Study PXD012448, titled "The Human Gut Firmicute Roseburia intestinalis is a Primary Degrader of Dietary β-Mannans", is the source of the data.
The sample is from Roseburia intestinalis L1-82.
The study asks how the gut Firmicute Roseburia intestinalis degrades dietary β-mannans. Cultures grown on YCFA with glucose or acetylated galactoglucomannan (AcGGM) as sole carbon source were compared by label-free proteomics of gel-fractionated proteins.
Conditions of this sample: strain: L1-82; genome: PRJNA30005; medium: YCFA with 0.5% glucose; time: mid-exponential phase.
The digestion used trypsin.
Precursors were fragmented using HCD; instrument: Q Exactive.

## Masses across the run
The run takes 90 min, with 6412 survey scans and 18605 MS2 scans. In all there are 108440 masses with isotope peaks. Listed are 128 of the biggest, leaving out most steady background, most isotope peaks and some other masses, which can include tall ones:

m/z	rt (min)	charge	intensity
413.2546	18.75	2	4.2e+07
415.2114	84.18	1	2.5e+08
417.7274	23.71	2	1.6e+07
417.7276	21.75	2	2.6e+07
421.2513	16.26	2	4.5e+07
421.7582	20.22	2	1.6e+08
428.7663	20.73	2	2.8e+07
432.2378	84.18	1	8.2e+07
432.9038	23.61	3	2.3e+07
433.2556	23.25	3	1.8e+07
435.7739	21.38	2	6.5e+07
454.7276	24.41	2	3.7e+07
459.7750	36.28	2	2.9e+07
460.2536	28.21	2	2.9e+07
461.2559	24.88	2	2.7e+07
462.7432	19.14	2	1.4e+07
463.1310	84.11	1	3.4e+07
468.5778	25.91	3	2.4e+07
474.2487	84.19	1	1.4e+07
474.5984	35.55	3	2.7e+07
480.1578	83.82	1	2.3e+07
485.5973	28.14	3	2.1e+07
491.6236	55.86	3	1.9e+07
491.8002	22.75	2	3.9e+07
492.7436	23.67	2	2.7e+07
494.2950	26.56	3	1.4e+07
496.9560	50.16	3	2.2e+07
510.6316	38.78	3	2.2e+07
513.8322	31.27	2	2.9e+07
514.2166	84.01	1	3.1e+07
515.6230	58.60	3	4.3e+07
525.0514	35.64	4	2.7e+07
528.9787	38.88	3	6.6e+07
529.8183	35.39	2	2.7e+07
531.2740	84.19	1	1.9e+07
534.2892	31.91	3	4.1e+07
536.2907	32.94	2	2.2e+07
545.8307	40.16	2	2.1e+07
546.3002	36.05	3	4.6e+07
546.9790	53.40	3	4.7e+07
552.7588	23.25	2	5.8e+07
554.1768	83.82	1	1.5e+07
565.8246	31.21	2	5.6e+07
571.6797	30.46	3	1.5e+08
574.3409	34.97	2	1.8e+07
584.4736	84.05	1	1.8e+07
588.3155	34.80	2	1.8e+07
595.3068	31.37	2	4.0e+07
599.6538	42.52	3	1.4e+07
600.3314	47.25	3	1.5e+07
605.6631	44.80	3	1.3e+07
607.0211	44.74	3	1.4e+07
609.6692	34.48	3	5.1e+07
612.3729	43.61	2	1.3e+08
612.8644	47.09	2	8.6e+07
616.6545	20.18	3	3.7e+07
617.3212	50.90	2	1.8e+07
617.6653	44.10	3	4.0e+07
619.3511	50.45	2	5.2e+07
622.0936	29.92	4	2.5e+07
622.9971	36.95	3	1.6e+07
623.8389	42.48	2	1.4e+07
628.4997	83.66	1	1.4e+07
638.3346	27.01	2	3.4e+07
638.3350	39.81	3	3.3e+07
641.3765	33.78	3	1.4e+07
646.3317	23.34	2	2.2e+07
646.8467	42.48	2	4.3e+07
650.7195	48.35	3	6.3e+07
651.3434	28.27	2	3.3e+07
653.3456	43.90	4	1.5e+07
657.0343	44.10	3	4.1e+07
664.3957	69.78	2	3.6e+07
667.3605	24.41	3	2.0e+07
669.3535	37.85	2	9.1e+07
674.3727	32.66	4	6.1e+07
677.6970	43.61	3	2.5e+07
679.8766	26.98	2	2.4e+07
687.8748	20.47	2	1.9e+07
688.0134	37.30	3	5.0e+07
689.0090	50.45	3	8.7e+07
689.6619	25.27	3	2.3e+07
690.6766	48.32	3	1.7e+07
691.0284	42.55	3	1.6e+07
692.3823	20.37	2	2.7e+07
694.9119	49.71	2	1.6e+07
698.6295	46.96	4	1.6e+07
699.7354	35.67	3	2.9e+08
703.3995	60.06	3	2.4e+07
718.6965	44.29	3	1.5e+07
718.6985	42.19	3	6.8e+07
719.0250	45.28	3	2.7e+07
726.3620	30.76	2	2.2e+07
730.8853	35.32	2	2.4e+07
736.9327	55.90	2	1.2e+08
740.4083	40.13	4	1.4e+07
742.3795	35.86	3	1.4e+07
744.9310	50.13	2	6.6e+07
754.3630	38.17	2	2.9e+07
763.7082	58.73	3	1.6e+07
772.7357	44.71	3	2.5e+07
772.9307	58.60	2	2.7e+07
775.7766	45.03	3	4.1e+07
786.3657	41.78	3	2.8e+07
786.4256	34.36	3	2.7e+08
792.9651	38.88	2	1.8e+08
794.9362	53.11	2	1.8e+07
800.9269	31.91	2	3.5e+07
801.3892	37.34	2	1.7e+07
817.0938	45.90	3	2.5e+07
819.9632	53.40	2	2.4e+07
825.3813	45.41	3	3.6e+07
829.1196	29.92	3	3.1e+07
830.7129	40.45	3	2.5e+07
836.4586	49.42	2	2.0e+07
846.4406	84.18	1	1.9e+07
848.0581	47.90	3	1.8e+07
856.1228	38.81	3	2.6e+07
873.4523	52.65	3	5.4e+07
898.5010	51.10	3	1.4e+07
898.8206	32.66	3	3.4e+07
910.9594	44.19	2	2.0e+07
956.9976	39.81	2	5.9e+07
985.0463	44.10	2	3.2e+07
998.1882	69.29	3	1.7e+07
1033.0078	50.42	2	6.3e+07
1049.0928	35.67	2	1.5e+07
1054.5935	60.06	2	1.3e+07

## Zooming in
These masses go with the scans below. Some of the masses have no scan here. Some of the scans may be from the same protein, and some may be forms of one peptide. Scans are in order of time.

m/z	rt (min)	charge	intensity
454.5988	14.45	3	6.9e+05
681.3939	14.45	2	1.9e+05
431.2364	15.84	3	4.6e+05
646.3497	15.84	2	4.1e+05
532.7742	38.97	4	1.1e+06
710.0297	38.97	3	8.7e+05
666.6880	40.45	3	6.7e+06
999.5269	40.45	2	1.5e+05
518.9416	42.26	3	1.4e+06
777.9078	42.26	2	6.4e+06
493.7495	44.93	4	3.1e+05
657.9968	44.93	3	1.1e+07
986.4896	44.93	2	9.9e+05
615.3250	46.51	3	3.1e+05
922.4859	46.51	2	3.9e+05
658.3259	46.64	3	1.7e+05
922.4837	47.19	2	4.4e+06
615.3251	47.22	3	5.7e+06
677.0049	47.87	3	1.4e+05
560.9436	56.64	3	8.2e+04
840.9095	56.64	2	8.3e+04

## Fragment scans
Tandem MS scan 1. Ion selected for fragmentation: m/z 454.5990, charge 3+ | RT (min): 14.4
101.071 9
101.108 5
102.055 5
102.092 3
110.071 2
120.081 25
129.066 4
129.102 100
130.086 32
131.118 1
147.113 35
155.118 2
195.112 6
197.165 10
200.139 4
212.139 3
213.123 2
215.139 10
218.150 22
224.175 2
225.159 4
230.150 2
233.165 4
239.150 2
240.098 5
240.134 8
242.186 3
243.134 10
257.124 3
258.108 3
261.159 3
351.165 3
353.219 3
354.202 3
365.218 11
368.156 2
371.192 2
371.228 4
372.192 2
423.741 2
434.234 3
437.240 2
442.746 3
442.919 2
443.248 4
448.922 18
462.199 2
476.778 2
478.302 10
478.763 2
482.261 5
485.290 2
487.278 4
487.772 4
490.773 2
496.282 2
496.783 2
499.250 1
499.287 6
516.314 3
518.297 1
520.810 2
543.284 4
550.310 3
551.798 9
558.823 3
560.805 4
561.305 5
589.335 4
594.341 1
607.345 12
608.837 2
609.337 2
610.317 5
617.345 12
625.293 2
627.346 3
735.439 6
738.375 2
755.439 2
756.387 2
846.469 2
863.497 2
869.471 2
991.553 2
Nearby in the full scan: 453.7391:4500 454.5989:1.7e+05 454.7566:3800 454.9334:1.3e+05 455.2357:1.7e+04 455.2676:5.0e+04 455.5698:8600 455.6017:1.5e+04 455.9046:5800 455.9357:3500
Matches: {"KLEQQKELFAK": 0.99}
From: 30S ribosomal protein S1 (rps1, C7GDH9)
Matched peaks: {"y1": 147.11, "y2": 218.15, "y3": 365.22, "y4": 478.30, "y5": 607.35, "y6": 735.44, "y7": 863.50, "y8": 991.55, "y8^2+": 496.28, "y9^2+": 560.81, "y10^2+": 617.35, "b2": 242.19, "b3": 371.23, "b4": 499.29, "b5": 627.35, "b6": 755.44, "b7^2+": 442.75, "y1-H2O": 129.10, "y1-NH3": 130.09, "y2-H2O": 200.14, "y5-H2O": 589.34, "y7-NH3": 846.47, "y7-NH3^2+": 423.74, "y8-H2O^2+": 487.28, "y8-NH3^2+": 487.77, "y9-H2O^2+": 551.80, "y10-NH3^2+": 608.84, "b2-H2O": 224.18, "b2-NH3": 225.16, "b3-H2O": 353.22, "b3-NH3": 354.20, "b4-NH3": 482.26, "b5-H2O": 609.34, "b5-NH3": 610.32, "b7-NH3^2+": 434.23, "b8-NH3^2+": 490.77, "a1": 101.11, "prec-NH3^3+": 448.92, "int. LE-CO": 215.14, "int. LF-CO": 233.17, "int. EQ-H2O": 240.10, "int. LE": 243.13, "int. QQ": 257.12, "int. EQ": 258.11, "int. LF": 261.16, "int. LEQ": 371.19, "int. LEQQ": 499.25, "int. KELF": 518.30, "Q immonium": 101.07, "E immonium": 102.06, "F immonium": 120.08, "y8^2+ iso1": 496.78, "y9^2+ iso1": 561.31}

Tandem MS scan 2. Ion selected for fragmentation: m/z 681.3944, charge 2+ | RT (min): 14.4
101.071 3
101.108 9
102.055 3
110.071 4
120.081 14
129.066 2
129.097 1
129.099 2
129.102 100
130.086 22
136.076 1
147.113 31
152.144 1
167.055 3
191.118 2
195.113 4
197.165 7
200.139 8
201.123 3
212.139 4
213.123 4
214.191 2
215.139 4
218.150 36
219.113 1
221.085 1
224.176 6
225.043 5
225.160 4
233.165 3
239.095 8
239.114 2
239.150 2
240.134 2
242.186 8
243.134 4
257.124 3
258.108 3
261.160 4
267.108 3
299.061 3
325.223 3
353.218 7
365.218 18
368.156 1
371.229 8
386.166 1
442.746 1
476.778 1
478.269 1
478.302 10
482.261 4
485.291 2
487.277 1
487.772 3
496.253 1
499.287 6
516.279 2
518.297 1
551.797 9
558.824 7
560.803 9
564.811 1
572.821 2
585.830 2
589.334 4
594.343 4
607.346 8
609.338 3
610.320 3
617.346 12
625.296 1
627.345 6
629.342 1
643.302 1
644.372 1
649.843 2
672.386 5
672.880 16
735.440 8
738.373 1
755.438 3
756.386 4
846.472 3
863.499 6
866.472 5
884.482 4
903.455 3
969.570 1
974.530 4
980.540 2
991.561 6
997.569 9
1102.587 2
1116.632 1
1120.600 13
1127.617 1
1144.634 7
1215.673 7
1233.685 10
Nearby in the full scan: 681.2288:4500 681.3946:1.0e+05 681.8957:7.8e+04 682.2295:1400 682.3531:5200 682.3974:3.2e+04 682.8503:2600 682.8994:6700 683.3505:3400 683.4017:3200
The same neutral mass as scan 1, in a different charge state and at about the same time. The peaks in common include scan 1's y3, y4, y5, y6, y7, y8, y9^2+ and y10^2+.
Matches: {"KLEQQKELFAK": 0.99}
From: 30S ribosomal protein S1 (rps1, C7GDH9)
Matched peaks: {"y1": 147.11, "y2": 218.15, "y3": 365.22, "y4": 478.30, "y5": 607.35, "y6": 735.44, "y7": 863.50, "y8": 991.56, "y9": 1120.60, "y9^2+": 560.80, "y10": 1233.69, "y10^2+": 617.35, "b2": 242.19, "b3": 371.23, "b4": 499.29, "b5": 627.35, "b6": 755.44, "b7": 884.48, "b7^2+": 442.75, "b8": 997.57, "b9": 1144.63, "b9^2+": 572.82, "b10": 1215.67, "y1-H2O": 129.10, "y1-NH3": 130.09, "y2-H2O": 200.14, "y2-NH3": 201.12, "y5-H2O": 589.33, "y7-NH3": 846.47, "y8-NH3": 974.53, "y8-H2O^2+": 487.28, "y8-NH3^2+": 487.77, "y9-H2O": 1102.59, "y9-H2O^2+": 551.80, "b2-H2O": 224.18, "b2-NH3": 225.16, "b3-H2O": 353.22, "b4-NH3": 482.26, "b5-H2O": 609.34, "b5-NH3": 610.32, "b7-H2O": 866.47, "b8-NH3": 980.54, "b9-NH3": 1127.62, "a1": 101.11, "a2": 214.19, "a8": 969.57, "prec-H2O^2+": 672.39, "prec-NH3^2+": 672.88, "int. FA-CO": 191.12, "int. LE-CO": 215.14, "int. FA": 219.11, "int. LF-CO": 233.17, "int. LE": 243.13, "int. QQ": 257.12, "int. EQ": 258.11, "int. LF": 261.16, "int. EQQ-H2O": 368.16, "int. EQQ": 386.17, "int. KELF": 518.30, "Q immonium": 101.07, "E immonium": 102.06, "F immonium": 120.08}

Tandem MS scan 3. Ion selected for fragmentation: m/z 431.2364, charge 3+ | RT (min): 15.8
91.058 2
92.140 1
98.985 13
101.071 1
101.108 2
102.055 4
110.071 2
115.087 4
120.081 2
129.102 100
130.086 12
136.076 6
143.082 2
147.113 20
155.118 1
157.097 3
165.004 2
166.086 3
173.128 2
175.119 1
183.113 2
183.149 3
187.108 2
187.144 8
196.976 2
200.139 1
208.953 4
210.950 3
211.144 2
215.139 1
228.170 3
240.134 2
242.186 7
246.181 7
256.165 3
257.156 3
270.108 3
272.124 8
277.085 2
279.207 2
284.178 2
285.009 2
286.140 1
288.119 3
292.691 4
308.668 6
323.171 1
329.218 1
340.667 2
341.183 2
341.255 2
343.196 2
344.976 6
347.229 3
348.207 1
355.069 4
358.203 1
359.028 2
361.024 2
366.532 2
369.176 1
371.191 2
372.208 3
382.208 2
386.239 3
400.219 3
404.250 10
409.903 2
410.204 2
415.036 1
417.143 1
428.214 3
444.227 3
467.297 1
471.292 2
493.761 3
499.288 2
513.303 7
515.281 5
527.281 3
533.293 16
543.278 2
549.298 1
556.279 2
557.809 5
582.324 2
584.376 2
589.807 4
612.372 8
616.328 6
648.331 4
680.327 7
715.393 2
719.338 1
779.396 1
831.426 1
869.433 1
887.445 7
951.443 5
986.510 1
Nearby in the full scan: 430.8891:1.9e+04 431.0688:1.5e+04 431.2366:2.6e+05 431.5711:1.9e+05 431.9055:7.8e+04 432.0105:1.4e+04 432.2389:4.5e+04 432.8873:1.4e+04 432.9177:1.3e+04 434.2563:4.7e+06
Matches: {"IKVGDVM(+15.99)EGTVK": 0.99}
From: 30S ribosomal protein S1 (rps1, C7GDH9)
Matched peaks: {"y1": 147.11, "y2": 246.18, "y3": 347.23, "y4": 404.25, "y5": 533.29, "y6": 680.33, "y6^2+": 340.67, "y7": 779.40, "y9": 951.44, "y11^2+": 589.81, "b2": 242.19, "b3": 341.26, "b5": 513.30, "b5^2+": 257.16, "b6": 612.37, "y1-H2O": 129.10, "y1-NH3": 130.09, "y2-H2O": 228.17, "y3-H2O": 329.22, "y4-H2O": 386.24, "y5-H2O": 515.28, "y6-CH4SO": 616.33, "y6-CH4SO^2+": 308.67, "y7-CH4SO": 715.39, "y9-CH4SO": 887.45, "y10-CH4SO": 986.51, "y11-CH4SO^2+": 557.81, "a6": 584.38, "prec-CH4SO^3+": 409.90, "int. EGT-H2O": 270.11, "int. VGD": 272.12, "int. EGT": 288.12, "int. VGDV": 371.19, "int. KVGD": 400.22, "K immonium": 101.11, "E immonium": 102.06}

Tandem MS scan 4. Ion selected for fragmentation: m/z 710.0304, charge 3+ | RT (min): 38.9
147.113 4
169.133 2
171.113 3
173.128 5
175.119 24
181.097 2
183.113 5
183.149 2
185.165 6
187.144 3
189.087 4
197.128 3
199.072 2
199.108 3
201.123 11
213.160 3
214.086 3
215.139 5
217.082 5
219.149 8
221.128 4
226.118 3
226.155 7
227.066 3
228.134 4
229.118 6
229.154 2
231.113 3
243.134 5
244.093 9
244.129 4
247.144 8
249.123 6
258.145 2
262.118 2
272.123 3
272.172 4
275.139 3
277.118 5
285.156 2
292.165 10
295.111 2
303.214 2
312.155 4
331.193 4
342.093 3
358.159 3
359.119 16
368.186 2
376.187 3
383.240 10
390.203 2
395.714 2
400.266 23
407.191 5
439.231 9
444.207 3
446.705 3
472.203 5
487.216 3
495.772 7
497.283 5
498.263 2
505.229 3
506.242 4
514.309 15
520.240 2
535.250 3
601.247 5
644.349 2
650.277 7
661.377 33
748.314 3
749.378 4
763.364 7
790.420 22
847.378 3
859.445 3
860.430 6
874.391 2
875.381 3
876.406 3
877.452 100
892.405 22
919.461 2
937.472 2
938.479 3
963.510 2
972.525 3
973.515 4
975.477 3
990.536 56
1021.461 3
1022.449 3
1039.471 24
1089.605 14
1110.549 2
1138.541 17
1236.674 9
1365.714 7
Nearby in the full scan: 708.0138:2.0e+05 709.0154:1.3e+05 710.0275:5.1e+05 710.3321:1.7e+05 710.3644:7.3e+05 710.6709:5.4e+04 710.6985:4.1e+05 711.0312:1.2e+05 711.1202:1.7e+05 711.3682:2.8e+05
Matches: {"YKDQDIEFVISEFNPKR": 0.99}
From: 30S ribosomal protein S1 (rps1, C7GDH9)
Matched peaks: {"y1": 175.12, "y2": 303.21, "y3": 400.27, "y4": 514.31, "y5": 661.38, "y5^2+": 331.19, "y6": 790.42, "y6^2+": 395.71, "y7": 877.45, "y7^2+": 439.23, "y8": 990.54, "y8^2+": 495.77, "y9": 1089.61, "y10": 1236.67, "y11": 1365.71, "b2": 292.17, "b3": 407.19, "b4": 535.25, "b5": 650.28, "b6": 763.36, "b7": 892.41, "b7^2+": 446.71, "b8": 1039.47, "b8^2+": 520.24, "b9": 1138.54, "y3-NH3": 383.24, "y4-NH3": 497.28, "y5-NH3": 644.35, "y7-H2O": 859.45, "y7-NH3": 860.43, "y8-H2O": 972.53, "y8-NH3": 973.52, "b2-NH3": 275.14, "b7-H2O": 874.39, "b7-NH3": 875.38, "b8-H2O": 1021.46, "b8-NH3": 1022.45, "a9": 1110.55, "int. IS-CO": 173.13, "int. IS-H2O": 183.11, "int. VI-CO": 185.17, "int. SE-CO": 189.09, "int. SE-H2O": 199.07, "int. IS": 201.12, "int. VI": 213.16, "int. IE-CO": 215.14, "int. SE": 217.08, "int. FV-CO": 219.15, "int. PK": 226.16, "int. DI": 229.12, "int. IE": 243.13, "int. DQ": 244.09, "int. KD": 244.13, "int. FV": 247.14, "int. EF-CO": 249.12, "int. FN": 262.12, "int. EF": 277.12, "int. DIE": 358.16, "int. DQD": 359.12, "int. EFV": 376.19, "int. IEF": 390.20, "int. DQDI": 472.20, "int. KDQD": 487.22, "int. DIEF": 505.23}

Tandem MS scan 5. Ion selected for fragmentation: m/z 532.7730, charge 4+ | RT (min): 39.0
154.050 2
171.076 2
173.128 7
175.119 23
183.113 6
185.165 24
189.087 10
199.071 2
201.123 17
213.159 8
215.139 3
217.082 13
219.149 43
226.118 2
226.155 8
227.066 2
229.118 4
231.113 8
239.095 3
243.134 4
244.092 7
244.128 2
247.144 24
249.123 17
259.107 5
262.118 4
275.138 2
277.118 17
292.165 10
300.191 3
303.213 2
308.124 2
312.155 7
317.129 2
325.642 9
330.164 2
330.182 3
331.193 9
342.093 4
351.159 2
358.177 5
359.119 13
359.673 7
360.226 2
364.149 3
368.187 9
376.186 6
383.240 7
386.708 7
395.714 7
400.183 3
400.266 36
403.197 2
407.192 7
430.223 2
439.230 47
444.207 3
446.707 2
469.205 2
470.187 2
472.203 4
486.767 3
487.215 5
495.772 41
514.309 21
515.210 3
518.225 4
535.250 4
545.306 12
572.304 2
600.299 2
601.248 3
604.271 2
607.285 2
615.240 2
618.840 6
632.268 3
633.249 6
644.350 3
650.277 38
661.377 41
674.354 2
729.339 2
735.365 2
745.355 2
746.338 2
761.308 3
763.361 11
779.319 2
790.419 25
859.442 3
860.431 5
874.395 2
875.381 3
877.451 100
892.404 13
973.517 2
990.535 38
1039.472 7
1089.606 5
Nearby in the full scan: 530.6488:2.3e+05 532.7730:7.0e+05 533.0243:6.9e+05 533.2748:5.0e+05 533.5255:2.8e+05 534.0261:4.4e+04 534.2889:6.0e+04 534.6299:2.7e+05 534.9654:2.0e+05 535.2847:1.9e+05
The same neutral mass as scan 4, at another charge and at about the same time. The peaks in common include scan 4's y5^2+, y6, y6^2+, y7, y7^2+, y8, y8^2+ and y9.
Matches: {"YKDQDIEFVISEFNPKR": 0.99}
From: 30S ribosomal protein S1 (rps1, C7GDH9)
Matched peaks: {"y1": 175.12, "y2": 303.21, "y3": 400.27, "y4": 514.31, "y5": 661.38, "y5^2+": 331.19, "y6": 790.42, "y6^2+": 395.71, "y7": 877.45, "y7^2+": 439.23, "y8": 990.54, "y8^2+": 495.77, "y9": 1089.61, "y9^2+": 545.31, "y10^2+": 618.84, "b2": 292.17, "b3": 407.19, "b4": 535.25, "b5": 650.28, "b5^2+": 325.64, "b6": 763.36, "b7": 892.40, "b7^2+": 446.71, "b8": 1039.47, "y3-NH3": 383.24, "y5-NH3": 644.35, "y6-H2O^2+": 386.71, "y7-H2O": 859.44, "y7-NH3": 860.43, "y7-H2O^2+": 430.22, "y8-NH3": 973.52, "y8-H2O^2+": 486.77, "y11-H2O^2+": 674.35, "b2-NH3": 275.14, "b4-NH3": 518.23, "b5-H2O": 632.27, "b5-NH3": 633.25, "b5-NH3^2+": 317.13, "b6-H2O": 745.36, "b6-NH3": 746.34, "b7-H2O": 874.40, "b7-NH3": 875.38, "a6": 735.37, "int. IS-CO": 173.13, "int. IS-H2O": 183.11, "int. VI-CO": 185.17, "int. SE-CO": 189.09, "int. SE-H2O": 199.07, "int. IS": 201.12, "int. VI": 213.16, "int. IE-CO": 215.14, "int. SE": 217.08, "int. FV-CO": 219.15, "int. PK": 226.16, "int. DI": 229.12, "int. IE": 243.13, "int. DQ": 244.09, "int. KD": 244.13, "int. FV": 247.14, "int. EF-CO": 249.12, "int. EF-H2O": 259.11, "int. FN": 262.12, "int. EF": 277.12, "int. VIS": 300.19, "int. ISE-H2O": 312.16, "int. ISE": 330.16, "int. EFV-H2O": 358.18, "int. DQD": 359.12, "int. FVI": 360.23, "int. SEF": 364.15, "int. EFV": 376.19, "int. DQDI": 472.20, "int. KDQD": 487.22}

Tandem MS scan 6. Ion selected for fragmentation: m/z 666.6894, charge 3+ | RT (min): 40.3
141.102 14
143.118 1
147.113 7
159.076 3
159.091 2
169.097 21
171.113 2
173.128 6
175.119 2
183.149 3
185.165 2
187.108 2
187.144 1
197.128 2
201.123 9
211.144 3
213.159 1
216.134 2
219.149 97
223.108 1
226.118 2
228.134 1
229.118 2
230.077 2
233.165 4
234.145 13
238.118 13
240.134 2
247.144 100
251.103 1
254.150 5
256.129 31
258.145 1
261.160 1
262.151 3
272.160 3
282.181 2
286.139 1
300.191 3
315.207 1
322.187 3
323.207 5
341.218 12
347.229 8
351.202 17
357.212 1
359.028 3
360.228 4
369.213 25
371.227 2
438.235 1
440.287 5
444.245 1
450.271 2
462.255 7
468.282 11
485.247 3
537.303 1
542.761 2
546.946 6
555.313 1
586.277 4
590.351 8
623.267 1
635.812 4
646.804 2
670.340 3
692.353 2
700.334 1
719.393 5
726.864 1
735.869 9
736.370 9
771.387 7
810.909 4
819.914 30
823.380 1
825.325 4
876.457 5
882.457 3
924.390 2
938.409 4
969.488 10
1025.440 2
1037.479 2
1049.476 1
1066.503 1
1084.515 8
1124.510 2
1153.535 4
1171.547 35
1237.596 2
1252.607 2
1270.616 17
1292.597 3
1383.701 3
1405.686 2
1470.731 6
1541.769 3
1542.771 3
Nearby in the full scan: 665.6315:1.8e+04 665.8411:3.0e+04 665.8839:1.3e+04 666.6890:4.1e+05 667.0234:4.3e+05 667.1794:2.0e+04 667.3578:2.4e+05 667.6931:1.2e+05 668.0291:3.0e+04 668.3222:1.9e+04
Matches: {"VFIPASLVSDSYEKDLSK": 0.99}
From: 30S ribosomal protein S1 (rps1, C7GDH9)
Matched peaks: {"y1": 147.11, "y2": 234.15, "y3": 347.23, "y4": 462.26, "y5": 590.35, "y6": 719.39, "y7": 882.46, "y8": 969.49, "y8^2+": 485.25, "y9": 1084.52, "y9^2+": 542.76, "y10": 1171.55, "y10^2+": 586.28, "y11": 1270.62, "y11^2+": 635.81, "y12": 1383.70, "y12^2+": 692.35, "y13": 1470.73, "y13^2+": 735.87, "y14": 1541.77, "y14^2+": 771.39, "y15^2+": 819.91, "y15^3+": 546.95, "y16^2+": 876.46, "b2": 247.14, "b3": 360.23, "y2-H2O": 216.13, "y4-H2O": 444.25, "y9-H2O": 1066.50, "y10-H2O": 1153.54, "y11-H2O": 1252.61, "y13-H2O^2+": 726.86, "y15-H2O^2+": 810.91, "a2": 219.15, "int. PA-CO": 141.10, "int. AS": 159.08, "int. PA": 169.10, "int. SL-CO": 173.13, "int. IP-CO": 183.15, "int. LV-CO": 185.17, "int. VS": 187.11, "int. SL": 201.12, "int. IP": 211.14, "int. LV": 213.16, "int. SY-CO": 223.11, "int. DL": 229.12, "int. FI-CO": 233.17, "int. PAS-H2O": 238.12, "int. EK-H2O": 240.13, "int. SY": 251.10, "int. ASL-H2O": 254.15, "int. PAS": 256.13, "int. EK": 258.15, "int. FI": 261.16, "int. ASL": 272.16, "int. IPA": 282.18, "int. SLV": 300.19, "int. KDL": 357.21, "int. IPAS": 369.21, "int. ASLV": 371.23, "int. PASLV": 468.28, "int. PASLVS": 555.31, "y13^2+ iso1": 736.37, "y14 iso1": 1542.77}

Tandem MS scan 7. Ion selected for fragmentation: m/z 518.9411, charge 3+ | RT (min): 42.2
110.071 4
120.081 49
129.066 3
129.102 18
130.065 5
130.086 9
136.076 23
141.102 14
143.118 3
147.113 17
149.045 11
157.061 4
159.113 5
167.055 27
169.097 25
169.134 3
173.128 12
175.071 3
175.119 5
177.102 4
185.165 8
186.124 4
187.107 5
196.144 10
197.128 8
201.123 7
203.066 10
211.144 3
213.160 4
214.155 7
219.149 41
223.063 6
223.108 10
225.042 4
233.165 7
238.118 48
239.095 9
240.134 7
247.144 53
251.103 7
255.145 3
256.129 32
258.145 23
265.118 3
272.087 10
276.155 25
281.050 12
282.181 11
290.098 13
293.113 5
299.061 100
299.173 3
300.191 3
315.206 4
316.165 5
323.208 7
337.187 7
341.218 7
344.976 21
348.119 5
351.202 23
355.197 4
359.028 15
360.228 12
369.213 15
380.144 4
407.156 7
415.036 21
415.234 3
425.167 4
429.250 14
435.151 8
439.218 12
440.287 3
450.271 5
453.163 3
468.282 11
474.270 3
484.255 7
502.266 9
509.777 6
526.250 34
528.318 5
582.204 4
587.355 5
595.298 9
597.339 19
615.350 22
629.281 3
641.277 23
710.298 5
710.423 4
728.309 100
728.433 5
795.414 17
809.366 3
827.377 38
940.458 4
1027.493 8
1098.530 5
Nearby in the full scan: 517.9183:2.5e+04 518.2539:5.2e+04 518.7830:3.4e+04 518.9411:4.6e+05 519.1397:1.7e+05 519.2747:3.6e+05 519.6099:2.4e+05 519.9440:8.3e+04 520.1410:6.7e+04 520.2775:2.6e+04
Relative to scan 6, the neutral mass is about 443.24 Da lighter. Recurring here: scan 6's b2, b3 and y1. Shifted by that mass: that scan's y6 to 276.16 (y2 here), y7 to 439.22 (y3 here), y8 to 526.25 (y4 here), y9 to 641.28 (y5 here), y10 to 728.31 (y6 here).
Matches: {"VFIPASLVSDSYEK": 0.99}
From: 30S ribosomal protein S1 (rps1, C7GDH9)
Matched peaks: {"y1": 147.11, "y2": 276.16, "y3": 439.22, "y4": 526.25, "y5": 641.28, "y6": 728.31, "y7": 827.38, "y8": 940.46, "y9": 1027.49, "y10": 1098.53, "b2": 247.14, "b3": 360.23, "b5": 528.32, "b6": 615.35, "b7": 728.43, "y1-H2O": 129.10, "y1-NH3": 130.09, "y2-H2O": 258.15, "y6-H2O": 710.30, "y7-H2O": 809.37, "b6-H2O": 597.34, "b7-H2O": 710.42, "a2": 219.15, "a6": 587.36, "int. PA-CO": 141.10, "int. VS-CO": 159.11, "int. PA": 169.10, "int. SL-CO": 173.13, "int. SD-CO": 175.07, "int. LV-CO": 185.17, "int. VS": 187.11, "int. SL": 201.12, "int. SD": 203.07, "int. IP": 211.14, "int. LV": 213.16, "int. SY-CO": 223.11, "int. PAS-H2O": 238.12, "int. SY": 251.10, "int. PAS": 256.13, "int. YE-CO": 265.12, "int. SDS-H2O": 272.09, "int. IPA": 282.18, "int. SDS": 290.10, "int. YE": 293.11, "int. SLV": 300.19, "int. IPAS": 369.21, "int. SYE": 380.14, "int. FIPA": 429.25, "int. SDSY": 453.16, "int. PASLV": 468.28, "F immonium": 120.08, "Y immonium": 136.08}

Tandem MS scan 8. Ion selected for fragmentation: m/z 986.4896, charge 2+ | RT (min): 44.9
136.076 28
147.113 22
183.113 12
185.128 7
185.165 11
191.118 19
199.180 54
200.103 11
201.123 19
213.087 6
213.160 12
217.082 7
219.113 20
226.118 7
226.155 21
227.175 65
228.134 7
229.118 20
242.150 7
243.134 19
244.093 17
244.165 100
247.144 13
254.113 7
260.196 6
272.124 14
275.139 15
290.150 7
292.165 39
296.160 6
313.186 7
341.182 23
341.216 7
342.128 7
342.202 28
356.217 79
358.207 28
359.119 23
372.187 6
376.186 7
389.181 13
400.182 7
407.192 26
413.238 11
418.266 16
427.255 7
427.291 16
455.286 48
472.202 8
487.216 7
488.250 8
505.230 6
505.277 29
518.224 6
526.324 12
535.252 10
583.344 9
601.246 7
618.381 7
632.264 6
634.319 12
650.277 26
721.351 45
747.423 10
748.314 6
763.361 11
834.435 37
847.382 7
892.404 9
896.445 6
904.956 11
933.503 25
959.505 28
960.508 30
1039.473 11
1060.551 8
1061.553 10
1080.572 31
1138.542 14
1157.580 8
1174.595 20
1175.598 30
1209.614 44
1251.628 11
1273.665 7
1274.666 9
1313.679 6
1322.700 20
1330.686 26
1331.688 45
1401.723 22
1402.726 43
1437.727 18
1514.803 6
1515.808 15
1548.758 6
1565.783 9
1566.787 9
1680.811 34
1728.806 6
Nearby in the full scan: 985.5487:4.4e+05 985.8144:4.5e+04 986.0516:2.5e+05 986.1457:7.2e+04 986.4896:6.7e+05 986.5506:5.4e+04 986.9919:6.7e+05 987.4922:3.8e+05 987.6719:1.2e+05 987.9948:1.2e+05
Against scan 5, this peptide measures about 156.10 Da lighter. Shared peaks include scan 5's b2, b3, b4, b5, b6, b7 and b8. Shifted by that mass: scan 5's y2 to 147.11 (y1 here), y3 to 244.17 (y2 here), y4 to 358.21 (y3 here), y5 to 505.28 (y4 here), y6 to 634.32 (y5 here).
Matches: {"YKDQDIEFVISEFNPK": 0.99}
From: 30S ribosomal protein S1 (rps1, C7GDH9)
Matched peaks: {"y1": 147.11, "y2": 244.17, "y3": 358.21, "y4": 505.28, "y5": 634.32, "y6": 721.35, "y7": 834.44, "y8": 933.50, "y9": 1080.57, "y10": 1209.61, "y11": 1322.70, "y12": 1437.73, "y13": 1565.78, "y14": 1680.81, "y15^2+": 904.96, "b2": 292.17, "b3": 407.19, "b4": 535.25, "b5": 650.28, "b6": 763.36, "b7": 892.40, "b8": 1039.47, "b9": 1138.54, "b10": 1251.63, "b14": 1728.81, "y2-H2O": 226.16, "y3-NH3": 341.18, "y4-NH3": 488.25, "y13-NH3": 1548.76, "y15-NH3^2+": 896.45, "b2-NH3": 275.14, "b3-H2O": 389.18, "b4-NH3": 518.22, "b5-H2O": 632.26, "int. IS-H2O": 183.11, "int. VI-CO": 185.17, "int. IS": 201.12, "int. VI": 213.16, "int. SE": 217.08, "int. DI": 229.12, "int. IE": 243.13, "int. DQ": 244.09, "int. FV": 247.14, "int. DQD": 359.12, "int. KDQ": 372.19, "int. EFV": 376.19, "int. DQDI": 472.20, "int. KDQD": 487.22, "int. DIEF": 505.23, "Y immonium": 136.08, "y13 iso1": 1566.79}
Probably co-isolated: LIEVIAGVNTPDETVSAIK (2+, m/z 985.05): b2 227.18, y2 260.20, b3 356.22, y4 418.27, b4 455.29, y6 618.38, y7 747.42, y9 959.51, y10 1060.55, y11 1174.60, y12 1273.67, y13 1330.69, y14 1401.72, y15 1514.80

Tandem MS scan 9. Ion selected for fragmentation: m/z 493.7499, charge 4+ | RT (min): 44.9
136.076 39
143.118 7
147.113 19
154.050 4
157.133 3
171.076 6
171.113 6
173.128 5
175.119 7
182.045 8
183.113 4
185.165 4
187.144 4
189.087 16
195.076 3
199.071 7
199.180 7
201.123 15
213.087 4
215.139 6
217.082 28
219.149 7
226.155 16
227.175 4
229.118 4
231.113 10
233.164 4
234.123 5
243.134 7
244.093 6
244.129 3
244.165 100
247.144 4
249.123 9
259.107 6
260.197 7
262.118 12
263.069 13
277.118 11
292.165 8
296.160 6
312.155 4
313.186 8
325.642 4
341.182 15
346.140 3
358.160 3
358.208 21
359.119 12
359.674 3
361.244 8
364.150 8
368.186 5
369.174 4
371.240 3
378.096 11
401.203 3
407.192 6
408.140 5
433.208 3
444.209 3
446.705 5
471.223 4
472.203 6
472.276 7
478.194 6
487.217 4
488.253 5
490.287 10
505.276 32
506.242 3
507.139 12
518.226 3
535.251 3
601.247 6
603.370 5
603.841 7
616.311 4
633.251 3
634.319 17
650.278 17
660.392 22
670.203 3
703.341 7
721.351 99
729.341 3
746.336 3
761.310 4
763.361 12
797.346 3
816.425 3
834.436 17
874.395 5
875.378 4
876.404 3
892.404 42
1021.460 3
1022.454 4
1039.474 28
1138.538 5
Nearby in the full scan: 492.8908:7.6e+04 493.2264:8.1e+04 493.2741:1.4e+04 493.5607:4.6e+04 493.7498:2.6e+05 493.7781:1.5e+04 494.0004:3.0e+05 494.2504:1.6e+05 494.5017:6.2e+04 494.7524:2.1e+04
Same neutral mass as scan 8, at another charge and at about the same time. Shared peaks include scan 8's b9, y1, y2, y3, y4, y5, y6 and y7.
Matches: {"YKDQDIEFVISEFNPK": 0.99}
From: 30S ribosomal protein S1 (rps1, C7GDH9)
Matched peaks: {"y1": 147.11, "y2": 244.17, "y3": 358.21, "y4": 505.28, "y5": 634.32, "y6": 721.35, "y7": 834.44, "b2": 292.17, "b3": 407.19, "b4": 535.25, "b5": 650.28, "b5^2+": 325.64, "b6": 763.36, "b7": 892.40, "b7^2+": 446.71, "b8": 1039.47, "b9": 1138.54, "y2-H2O": 226.16, "y3-NH3": 341.18, "y4-NH3": 488.25, "y5-H2O": 616.31, "y6-H2O": 703.34, "y7-H2O": 816.43, "b4-NH3": 518.23, "b5-NH3": 633.25, "b6-NH3": 746.34, "b7-H2O": 874.40, "b7-NH3": 875.38, "b8-H2O": 1021.46, "b8-NH3": 1022.45, "int. IS-CO": 173.13, "int. IS-H2O": 183.11, "int. SE-CO": 189.09, "int. SE-H2O": 199.07, "int. IS": 201.12, "int. IE-CO": 215.14, "int. SE": 217.08, "int. FV-CO": 219.15, "int. DI": 229.12, "int. FN-CO": 234.12, "int. IE": 243.13, "int. DQ": 244.09, "int. KD": 244.13, "int. FV": 247.14, "int. EF-CO": 249.12, "int. EF-H2O": 259.11, "int. FN": 262.12, "int. EF": 277.12, "int. SEF-H2O": 346.14, "int. DIE": 358.16, "int. DQD": 359.12, "int. SEF": 364.15, "int. DQDI": 472.20, "int. SEFN": 478.19, "int. KDQD": 487.22, "Y immonium": 136.08}

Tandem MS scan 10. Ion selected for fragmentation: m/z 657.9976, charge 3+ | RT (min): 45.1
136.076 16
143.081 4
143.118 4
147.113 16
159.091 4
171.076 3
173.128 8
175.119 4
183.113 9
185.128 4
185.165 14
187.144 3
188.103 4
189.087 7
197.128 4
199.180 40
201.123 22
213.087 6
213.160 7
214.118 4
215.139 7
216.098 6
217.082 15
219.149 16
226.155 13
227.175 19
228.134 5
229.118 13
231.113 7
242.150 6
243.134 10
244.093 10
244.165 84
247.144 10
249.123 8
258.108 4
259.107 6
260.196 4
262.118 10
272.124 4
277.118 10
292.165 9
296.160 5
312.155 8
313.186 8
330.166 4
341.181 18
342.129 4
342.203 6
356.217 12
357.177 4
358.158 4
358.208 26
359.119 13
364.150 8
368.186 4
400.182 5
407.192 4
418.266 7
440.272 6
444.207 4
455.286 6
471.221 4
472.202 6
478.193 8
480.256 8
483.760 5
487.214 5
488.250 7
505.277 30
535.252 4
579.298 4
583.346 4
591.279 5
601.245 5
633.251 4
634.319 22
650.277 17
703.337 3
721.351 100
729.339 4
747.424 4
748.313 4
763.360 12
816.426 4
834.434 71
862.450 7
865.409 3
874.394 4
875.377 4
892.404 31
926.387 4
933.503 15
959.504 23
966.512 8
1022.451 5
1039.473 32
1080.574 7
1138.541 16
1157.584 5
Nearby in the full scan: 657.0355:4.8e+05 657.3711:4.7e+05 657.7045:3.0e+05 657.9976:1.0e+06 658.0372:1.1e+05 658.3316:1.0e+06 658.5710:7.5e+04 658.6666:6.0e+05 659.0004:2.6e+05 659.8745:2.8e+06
Same neutral mass as scan 9, at another charge and at about the same time. Recurring here: that scan's b9, y1, y2, y3, y4, y5, y6 and y7.
Matches: {"YKDQDIEFVISEFNPK": 0.99}
From: 30S ribosomal protein S1 (rps1, C7GDH9)
Matched peaks: {"y1": 147.11, "y2": 244.17, "y3": 358.21, "y4": 505.28, "y5": 634.32, "y6": 721.35, "y7": 834.43, "y8": 933.50, "y9": 1080.57, "b2": 292.17, "b3": 407.19, "b4": 535.25, "b5": 650.28, "b6": 763.36, "b7": 892.40, "b8": 1039.47, "b9": 1138.54, "y2-H2O": 226.16, "y3-NH3": 341.18, "y4-NH3": 488.25, "y6-H2O": 703.34, "y7-H2O": 816.43, "b5-NH3": 633.25, "b7-H2O": 874.39, "b7-NH3": 875.38, "b8-NH3": 1022.45, "int. IS-CO": 173.13, "int. IS-H2O": 183.11, "int. VI-CO": 185.17, "int. SE-CO": 189.09, "int. IS": 201.12, "int. VI": 213.16, "int. IE-CO": 215.14, "int. DQ-CO": 216.10, "int. SE": 217.08, "int. FV-CO": 219.15, "int. DI": 229.12, "int. IE": 243.13, "int. DQ": 244.09, "int. FV": 247.14, "int. EF-CO": 249.12, "int. EF-H2O": 259.11, "int. FN": 262.12, "int. EF": 277.12, "int. ISE-H2O": 312.16, "int. ISE": 330.17, "int. QDI": 357.18, "int. DIE": 358.16, "int. DQD": 359.12, "int. SEF": 364.15, "int. DQDI": 472.20, "int. SEFN": 478.19, "int. KDQD": 487.21, "Y immonium": 136.08}
Probably co-isolated: LIEVIAGVNTPDETVSAIK (3+, m/z 657.04): b2 227.18, y2 260.20, b3 356.22, y4 418.27, b4 455.29, y7 747.42, y8 862.45, y9 959.50

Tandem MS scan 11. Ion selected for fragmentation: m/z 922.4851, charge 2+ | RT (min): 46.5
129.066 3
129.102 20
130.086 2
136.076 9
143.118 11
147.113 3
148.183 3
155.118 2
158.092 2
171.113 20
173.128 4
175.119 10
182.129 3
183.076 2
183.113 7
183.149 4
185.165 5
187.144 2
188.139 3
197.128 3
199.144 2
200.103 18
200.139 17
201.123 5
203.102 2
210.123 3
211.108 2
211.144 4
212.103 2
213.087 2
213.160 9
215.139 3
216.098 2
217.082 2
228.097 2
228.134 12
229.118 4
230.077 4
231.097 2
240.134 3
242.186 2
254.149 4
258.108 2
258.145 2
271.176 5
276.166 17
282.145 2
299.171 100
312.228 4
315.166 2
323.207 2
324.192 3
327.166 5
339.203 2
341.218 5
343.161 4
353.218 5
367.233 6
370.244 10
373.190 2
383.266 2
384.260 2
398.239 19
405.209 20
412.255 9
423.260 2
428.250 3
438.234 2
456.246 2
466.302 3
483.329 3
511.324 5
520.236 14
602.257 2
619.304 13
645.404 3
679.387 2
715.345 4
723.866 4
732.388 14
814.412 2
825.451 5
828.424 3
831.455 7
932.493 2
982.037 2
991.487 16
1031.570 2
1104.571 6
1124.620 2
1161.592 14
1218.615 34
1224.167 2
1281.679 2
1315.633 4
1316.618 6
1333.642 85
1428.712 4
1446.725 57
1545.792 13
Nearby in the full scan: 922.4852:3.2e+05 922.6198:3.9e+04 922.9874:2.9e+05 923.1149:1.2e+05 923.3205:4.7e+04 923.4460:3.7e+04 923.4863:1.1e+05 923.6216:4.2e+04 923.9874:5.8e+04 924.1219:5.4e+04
Matches: {"VAQVLDGGLC(+57.02)VIVDETR": 0.99}
From: 30S ribosomal protein S1 (rps1, C7GDH9)
Matched peaks: {"y1": 175.12, "y2": 276.17, "y3": 405.21, "y4": 520.24, "y5": 619.30, "y6": 732.39, "y7": 831.46, "y8": 991.49, "y9": 1104.57, "y10": 1161.59, "y11": 1218.62, "y12": 1333.64, "y13": 1446.73, "y13^2+": 723.87, "y14": 1545.79, "b2": 171.11, "b3": 299.17, "b4": 398.24, "b5": 511.32, "y1-NH3": 158.09, "y12-H2O": 1315.63, "y12-NH3": 1316.62, "y13-H2O": 1428.71, "y15-H2O^2+": 828.42, "b3-NH3": 282.15, "a2": 143.12, "a3": 271.18, "a4": 370.24, "a5": 483.33, "int. VL-CO": 185.17, "int. AQ": 200.10, "int. QV-CO": 200.14, "int. LD-CO": 201.12, "int. ET-CO": 203.10, "int. ET-H2O": 213.09, "int. VL": 213.16, "int. QV": 228.13, "int. LD": 229.12, "int. DGG": 230.08, "int. ET": 231.10, "int. VIV": 312.23, "int. QVL": 341.22, "int. LDGG": 343.16, "int. LC(+57.02)V": 373.19, "int. AQVL": 412.26, "int. QVLD": 456.25}

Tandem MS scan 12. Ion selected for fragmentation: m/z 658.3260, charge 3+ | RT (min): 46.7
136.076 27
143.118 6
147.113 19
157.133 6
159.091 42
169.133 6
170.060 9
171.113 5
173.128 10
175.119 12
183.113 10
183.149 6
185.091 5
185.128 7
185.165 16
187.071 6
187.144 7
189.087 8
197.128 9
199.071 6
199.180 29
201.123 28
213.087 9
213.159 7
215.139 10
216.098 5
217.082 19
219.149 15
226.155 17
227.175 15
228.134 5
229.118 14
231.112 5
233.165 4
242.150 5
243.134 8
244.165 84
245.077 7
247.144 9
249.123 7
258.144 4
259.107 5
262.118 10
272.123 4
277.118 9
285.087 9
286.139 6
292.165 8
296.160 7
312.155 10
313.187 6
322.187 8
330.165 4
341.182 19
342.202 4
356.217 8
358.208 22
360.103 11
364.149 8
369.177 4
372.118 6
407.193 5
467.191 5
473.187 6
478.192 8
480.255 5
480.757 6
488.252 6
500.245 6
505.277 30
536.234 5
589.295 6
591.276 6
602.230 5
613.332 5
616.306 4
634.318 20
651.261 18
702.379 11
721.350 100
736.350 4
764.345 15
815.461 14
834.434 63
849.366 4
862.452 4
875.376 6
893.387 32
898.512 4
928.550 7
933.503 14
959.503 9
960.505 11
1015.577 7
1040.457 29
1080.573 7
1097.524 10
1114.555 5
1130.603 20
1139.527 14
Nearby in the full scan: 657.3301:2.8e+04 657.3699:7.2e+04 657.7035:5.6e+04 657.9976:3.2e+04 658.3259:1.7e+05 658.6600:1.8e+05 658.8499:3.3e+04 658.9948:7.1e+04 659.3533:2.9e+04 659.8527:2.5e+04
Relative to scan 10, the neutral mass is about 0.99 Da heavier. Recurring here: scan 10's y2, y3, y4, y5, y6, y7, y8 and y9. Moved by the same mass: scan 10's b4 to 536.23, b5 to 651.26, b6 to 764.35, b7 to 893.39, b8 to 1040.46.
Matches: {"YKDQ(+0.98)DIEFVISEFNPK": 0.98}
From: 30S ribosomal protein S1 (rps1, C7GDH9)
Matched peaks: {"y1": 147.11, "y2": 244.17, "y3": 358.21, "y4": 505.28, "y5": 634.32, "y6": 721.35, "y7": 834.43, "y8": 933.50, "y9": 1080.57, "b2": 292.17, "b3": 407.19, "b4": 536.23, "b5": 651.26, "b6": 764.35, "b7": 893.39, "b8": 1040.46, "b9": 1139.53, "y2-H2O": 226.16, "y3-NH3": 341.18, "y4-NH3": 488.25, "y5-H2O": 616.31, "b7-H2O": 875.38, "a6": 736.35, "int. IS-CO": 173.13, "int. IS-H2O": 183.11, "int. VI-CO": 185.17, "int. SE-CO": 189.09, "int. SE-H2O": 199.07, "int. IS": 201.12, "int. VI": 213.16, "int. IE-CO": 215.14, "int. SE": 217.08, "int. FV-CO": 219.15, "int. DI": 229.12, "int. IE": 243.13, "int. DQ(+0.98)": 245.08, "int. FV": 247.14, "int. EF-CO": 249.12, "int. EF-H2O": 259.11, "int. FN": 262.12, "int. EF": 277.12, "int. ISE-H2O": 312.16, "int. ISE": 330.17, "int. DQ(+0.98)D": 360.10, "int. SEF": 364.15, "int. DQ(+0.98)DI": 473.19, "int. SEFN": 478.19, "Y immonium": 136.08}

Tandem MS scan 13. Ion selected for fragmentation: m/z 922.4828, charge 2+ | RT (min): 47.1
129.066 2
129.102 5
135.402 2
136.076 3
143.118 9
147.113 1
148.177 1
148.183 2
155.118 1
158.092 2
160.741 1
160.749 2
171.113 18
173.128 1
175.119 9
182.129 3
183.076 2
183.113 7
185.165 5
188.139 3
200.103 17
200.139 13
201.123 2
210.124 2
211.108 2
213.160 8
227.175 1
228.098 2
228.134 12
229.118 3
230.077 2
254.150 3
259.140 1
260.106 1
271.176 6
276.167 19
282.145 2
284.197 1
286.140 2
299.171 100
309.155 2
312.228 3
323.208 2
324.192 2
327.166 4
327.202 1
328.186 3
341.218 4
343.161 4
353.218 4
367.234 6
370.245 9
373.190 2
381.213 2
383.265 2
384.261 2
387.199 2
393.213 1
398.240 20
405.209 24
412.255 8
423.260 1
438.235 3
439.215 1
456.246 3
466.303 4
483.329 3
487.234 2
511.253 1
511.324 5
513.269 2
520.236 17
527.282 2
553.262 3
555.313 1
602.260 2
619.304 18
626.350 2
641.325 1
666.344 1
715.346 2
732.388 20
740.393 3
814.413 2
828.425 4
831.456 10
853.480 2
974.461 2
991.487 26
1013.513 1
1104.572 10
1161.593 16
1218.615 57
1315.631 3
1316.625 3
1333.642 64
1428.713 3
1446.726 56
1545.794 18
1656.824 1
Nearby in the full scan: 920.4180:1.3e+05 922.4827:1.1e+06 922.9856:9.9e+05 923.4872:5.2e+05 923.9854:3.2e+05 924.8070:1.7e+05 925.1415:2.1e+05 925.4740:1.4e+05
The same precursor as scan 11. Shared peaks include scan 11's y7, y8, y9, y10, y11, y12, y13 and y14.
Matches: {"VAQVLDGGLC(+57.02)VIVDETR": 0.99}
From: 30S ribosomal protein S1 (rps1, C7GDH9)
Matched peaks: {"y1": 175.12, "y2": 276.17, "y3": 405.21, "y4": 520.24, "y5": 619.30, "y6": 732.39, "y7": 831.46, "y8": 991.49, "y9": 1104.57, "y10": 1161.59, "y11": 1218.62, "y12": 1333.64, "y13": 1446.73, "y14": 1545.79, "b2": 171.11, "b3": 299.17, "b4": 398.24, "b5": 511.32, "b6": 626.35, "b8": 740.39, "b9": 853.48, "b10": 1013.51, "y1-NH3": 158.09, "y2-NH3": 259.14, "y3-H2O": 387.20, "y8-NH3": 974.46, "y12-H2O": 1315.63, "y12-NH3": 1316.63, "y13-H2O": 1428.71, "y15-NH3": 1656.82, "y15-H2O^2+": 828.43, "b3-NH3": 282.15, "b4-NH3": 381.21, "b7-NH3": 666.34, "a2": 143.12, "a3": 271.18, "a4": 370.25, "a5": 483.33, "int. VL-CO": 185.17, "int. AQ": 200.10, "int. QV-CO": 200.14, "int. LD-CO": 201.12, "int. VL": 213.16, "int. QV": 228.13, "int. LD": 229.12, "int. DGG": 230.08, "int. C(+57.02)V": 260.11, "int. LDG": 286.14, "int. VIV": 312.23, "int. VLD": 328.19, "int. QVL": 341.22, "int. LDGG": 343.16, "int. LC(+57.02)V": 373.19, "int. AQVL": 412.26, "int. QVLD": 456.25}

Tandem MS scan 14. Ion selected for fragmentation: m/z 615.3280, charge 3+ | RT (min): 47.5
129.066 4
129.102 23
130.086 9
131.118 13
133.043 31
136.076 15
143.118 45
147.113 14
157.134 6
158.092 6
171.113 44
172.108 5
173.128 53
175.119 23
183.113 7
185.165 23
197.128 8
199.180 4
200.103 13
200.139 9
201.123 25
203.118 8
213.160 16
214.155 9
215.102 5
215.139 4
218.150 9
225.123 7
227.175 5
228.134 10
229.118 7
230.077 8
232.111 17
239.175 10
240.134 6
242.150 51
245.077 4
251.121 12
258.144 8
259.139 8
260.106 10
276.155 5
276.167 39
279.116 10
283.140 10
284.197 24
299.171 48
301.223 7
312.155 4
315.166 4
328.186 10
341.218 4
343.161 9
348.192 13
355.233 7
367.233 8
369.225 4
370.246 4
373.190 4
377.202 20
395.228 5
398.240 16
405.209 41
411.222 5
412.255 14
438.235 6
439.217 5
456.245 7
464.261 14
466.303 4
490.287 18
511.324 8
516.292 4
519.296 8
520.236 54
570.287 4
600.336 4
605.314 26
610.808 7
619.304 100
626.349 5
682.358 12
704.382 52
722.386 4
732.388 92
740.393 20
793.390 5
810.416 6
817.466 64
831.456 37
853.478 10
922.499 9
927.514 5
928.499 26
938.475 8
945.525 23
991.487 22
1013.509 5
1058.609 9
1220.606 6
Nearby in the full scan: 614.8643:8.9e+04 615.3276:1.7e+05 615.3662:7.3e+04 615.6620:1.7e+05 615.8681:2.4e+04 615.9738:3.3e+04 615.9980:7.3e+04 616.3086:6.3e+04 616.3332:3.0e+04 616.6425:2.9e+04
The same neutral mass as scan 11, at another charge. Recurring here: that scan's y1, y2, y3, y4, y5, y6, y7 and y8.
Matches: {"VAQVLDGGLC(+57.02)VIVDETR": 0.99}
From: 30S ribosomal protein S1 (rps1, C7GDH9)
Matched peaks: {"y1": 175.12, "y2": 276.17, "y3": 405.21, "y4": 520.24, "y5": 619.30, "y6": 732.39, "y7": 831.46, "y8": 991.49, "b2": 171.11, "b3": 299.17, "b4": 398.24, "b5": 511.32, "b6": 626.35, "b8": 740.39, "b9": 853.48, "b10": 1013.51, "y1-NH3": 158.09, "y2-NH3": 259.14, "b8-H2O": 722.39, "a2": 143.12, "a4": 370.25, "int. GGL": 228.13, "int. DGG": 230.08, "int. VLD": 328.19, "int. QVL": 341.22, "int. LDGG": 343.16, "int. LC(+57.02)V": 373.19, "int. AQVL": 412.26, "int. QVLD": 456.25, "C(cam) immonium": 133.04}

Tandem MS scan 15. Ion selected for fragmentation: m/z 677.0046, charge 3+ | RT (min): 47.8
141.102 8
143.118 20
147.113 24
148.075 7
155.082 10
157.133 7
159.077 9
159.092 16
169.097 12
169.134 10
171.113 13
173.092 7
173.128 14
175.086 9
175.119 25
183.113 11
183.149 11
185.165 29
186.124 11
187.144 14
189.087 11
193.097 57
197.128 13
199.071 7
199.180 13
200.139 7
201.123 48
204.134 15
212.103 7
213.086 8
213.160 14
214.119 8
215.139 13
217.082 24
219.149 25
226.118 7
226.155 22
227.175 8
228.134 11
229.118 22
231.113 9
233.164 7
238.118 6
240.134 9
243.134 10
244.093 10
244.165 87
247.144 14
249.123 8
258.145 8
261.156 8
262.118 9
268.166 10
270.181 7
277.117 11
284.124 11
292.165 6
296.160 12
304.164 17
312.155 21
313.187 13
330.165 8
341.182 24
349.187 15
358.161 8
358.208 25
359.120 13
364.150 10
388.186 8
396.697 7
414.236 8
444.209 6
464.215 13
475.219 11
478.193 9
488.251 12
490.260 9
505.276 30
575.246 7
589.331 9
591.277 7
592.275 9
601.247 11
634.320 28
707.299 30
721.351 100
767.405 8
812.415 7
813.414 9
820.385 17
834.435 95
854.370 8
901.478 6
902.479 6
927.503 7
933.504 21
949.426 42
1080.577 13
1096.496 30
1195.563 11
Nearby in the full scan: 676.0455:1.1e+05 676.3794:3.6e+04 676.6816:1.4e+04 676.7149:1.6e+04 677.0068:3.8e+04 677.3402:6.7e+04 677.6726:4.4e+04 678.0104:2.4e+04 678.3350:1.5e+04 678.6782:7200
Matches: {"YK(+57.02)DQDIEFVISEFNPK": 0.35, "(+57.02)-YKDQDIEFVISEFNPK": 0.35}
From: 30S ribosomal protein S1 (rps1, C7GDH9), if the peptide is right
Matched peaks for the leading candidate: {"y1": 147.11, "y2": 244.17, "y3": 358.21, "y4": 505.28, "y5": 634.32, "y6": 721.35, "y7": 834.44, "y8": 933.50, "y9": 1080.58, "b2": 349.19, "b3": 464.22, "b4": 592.28, "b5": 707.30, "b6": 820.39, "b7": 949.43, "b7^2+": 475.22, "b8": 1096.50, "b9": 1195.56, "y2-H2O": 226.16, "y3-NH3": 341.18, "y4-NH3": 488.25, "b4-NH3": 575.25, "int. IS-CO": 173.13, "int. IS-H2O": 183.11, "int. VI-CO": 185.17, "int. SE-CO": 189.09, "int. SE-H2O": 199.07, "int. IS": 201.12, "int. NP": 212.10, "int. VI": 213.16, "int. IE-CO": 215.14, "int. SE": 217.08, "int. FV-CO": 219.15, "int. DI": 229.12, "int. IE": 243.13, "int. DQ": 244.09, "int. FV": 247.14, "int. EF-CO": 249.12, "int. FN": 262.12, "int. EF": 277.12, "int. ISE-H2O": 312.16, "int. ISE": 330.17, "int. DIE": 358.16, "int. DQD": 359.12, "int. SEF": 364.15, "int. SEFN": 478.19}

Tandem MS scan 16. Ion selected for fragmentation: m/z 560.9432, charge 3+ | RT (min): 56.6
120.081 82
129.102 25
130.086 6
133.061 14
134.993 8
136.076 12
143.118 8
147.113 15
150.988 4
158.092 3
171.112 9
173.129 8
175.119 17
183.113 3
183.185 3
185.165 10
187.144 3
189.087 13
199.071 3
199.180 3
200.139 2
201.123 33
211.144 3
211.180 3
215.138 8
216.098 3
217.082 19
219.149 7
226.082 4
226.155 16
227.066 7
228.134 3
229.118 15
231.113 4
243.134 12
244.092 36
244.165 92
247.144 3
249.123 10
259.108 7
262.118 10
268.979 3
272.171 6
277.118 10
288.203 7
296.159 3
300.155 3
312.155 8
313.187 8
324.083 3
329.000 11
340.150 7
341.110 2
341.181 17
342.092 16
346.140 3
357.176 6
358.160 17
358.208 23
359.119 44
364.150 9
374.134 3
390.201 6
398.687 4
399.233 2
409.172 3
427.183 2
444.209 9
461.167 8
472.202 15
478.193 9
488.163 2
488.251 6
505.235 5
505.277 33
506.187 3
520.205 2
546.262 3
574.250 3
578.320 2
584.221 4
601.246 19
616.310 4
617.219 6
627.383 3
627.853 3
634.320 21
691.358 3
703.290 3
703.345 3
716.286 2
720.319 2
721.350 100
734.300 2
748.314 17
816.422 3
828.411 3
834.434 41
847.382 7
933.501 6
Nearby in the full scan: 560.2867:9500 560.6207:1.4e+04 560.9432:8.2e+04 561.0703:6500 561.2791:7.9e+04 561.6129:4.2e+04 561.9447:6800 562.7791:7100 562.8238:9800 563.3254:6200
Against scan 8, the neutral mass is about 291.16 Da lighter. Recurring here: scan 8's y1, y2, y3, y4, y5, y6, y7 and y8. Shifted by that mass: that scan's b4 to 244.09 (b2 here), b5 to 359.12 (b3 here), b6 to 472.20 (b4 here), b7 to 601.25 (b5 here), b8 to 748.31 (b6 here).
Matches: {"DQDIEFVISEFNPK": 0.99}
From: 30S ribosomal protein S1 (rps1, C7GDH9)
Matched peaks: {"y1": 147.11, "y2": 244.17, "y3": 358.21, "y4": 505.28, "y5": 634.32, "y6": 721.35, "y7": 834.43, "y8": 933.50, "b2": 244.09, "b3": 359.12, "b4": 472.20, "b5": 601.25, "b6": 748.31, "b7": 847.38, "y1-H2O": 129.10, "y1-NH3": 130.09, "y2-H2O": 226.16, "y3-NH3": 341.18, "y4-NH3": 488.25, "y5-H2O": 616.31, "y6-H2O": 703.35, "y7-H2O": 816.42, "b2-H2O": 226.08, "b2-NH3": 227.07, "b3-H2O": 341.11, "b3-NH3": 342.09, "b5-NH3": 584.22, "a2": 216.10, "a4": 444.21, "a6": 720.32, "int. IS-CO": 173.13, "int. IS-H2O": 183.11, "int. SE-CO": 189.09, "int. SE-H2O": 199.07, "int. IS": 201.12, "int. IE-CO": 215.14, "int. SE": 217.08, "int. FV-CO": 219.15, "int. DI": 229.12, "int. IE": 243.13, "int. FV": 247.14, "int. EF-CO": 249.12, "int. EF-H2O": 259.11, "int. FN": 262.12, "int. EF": 277.12, "int. DIE-H2O": 340.15, "int. SEF-H2O": 346.14, "int. QDI": 357.18, "int. DIE": 358.16, "int. SEF": 364.15, "int. IEF": 390.20, "int. SEFN": 478.19, "F immonium": 120.08}

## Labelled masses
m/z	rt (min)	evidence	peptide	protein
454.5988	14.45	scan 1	KLEQQKELFAK	rps1
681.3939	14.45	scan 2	KLEQQKELFAK	rps1
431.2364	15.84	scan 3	IKVGDVM(+15.99)EGTVK	rps1
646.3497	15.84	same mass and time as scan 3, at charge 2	IKVGDVM(+15.99)EGTVK	rps1
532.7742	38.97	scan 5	YKDQDIEFVISEFNPKR	rps1
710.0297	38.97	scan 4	YKDQDIEFVISEFNPKR	rps1
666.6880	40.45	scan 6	VFIPASLVSDSYEKDLSK	rps1
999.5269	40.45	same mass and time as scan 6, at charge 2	VFIPASLVSDSYEKDLSK	rps1
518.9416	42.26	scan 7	VFIPASLVSDSYEK	rps1
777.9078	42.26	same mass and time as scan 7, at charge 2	VFIPASLVSDSYEK	rps1
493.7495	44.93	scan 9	YKDQDIEFVISEFNPK	rps1
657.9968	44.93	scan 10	YKDQDIEFVISEFNPK	rps1
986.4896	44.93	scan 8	YKDQDIEFVISEFNPK	rps1
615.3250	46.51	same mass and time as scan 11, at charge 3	VAQVLDGGLC(+57.02)VIVDETR	rps1
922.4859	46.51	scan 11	VAQVLDGGLC(+57.02)VIVDETR	rps1
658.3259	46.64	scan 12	YKDQ(+0.98)DIEFVISEFNPK	rps1
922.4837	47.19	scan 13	VAQVLDGGLC(+57.02)VIVDETR	rps1
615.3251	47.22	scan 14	VAQVLDGGLC(+57.02)VIVDETR	rps1
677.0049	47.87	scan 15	YK(+57.02)DQDIEFVISEFNPK (only a guess)	rps1, if the peptide is right
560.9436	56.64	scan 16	DQDIEFVISEFNPK	rps1
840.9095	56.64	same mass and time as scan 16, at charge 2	DQDIEFVISEFNPK	rps1

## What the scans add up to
- Scans 1, 2, 3, 4, 5, 6, 7, 8, 9, 10, 11, 12, 13, 14 and 16: 8 peptides of 30S ribosomal protein S1 (rps1, C7GDH9). These scans cover residues 114-165 and 180-202 of its 374 residues. Scan 15 may belong here too.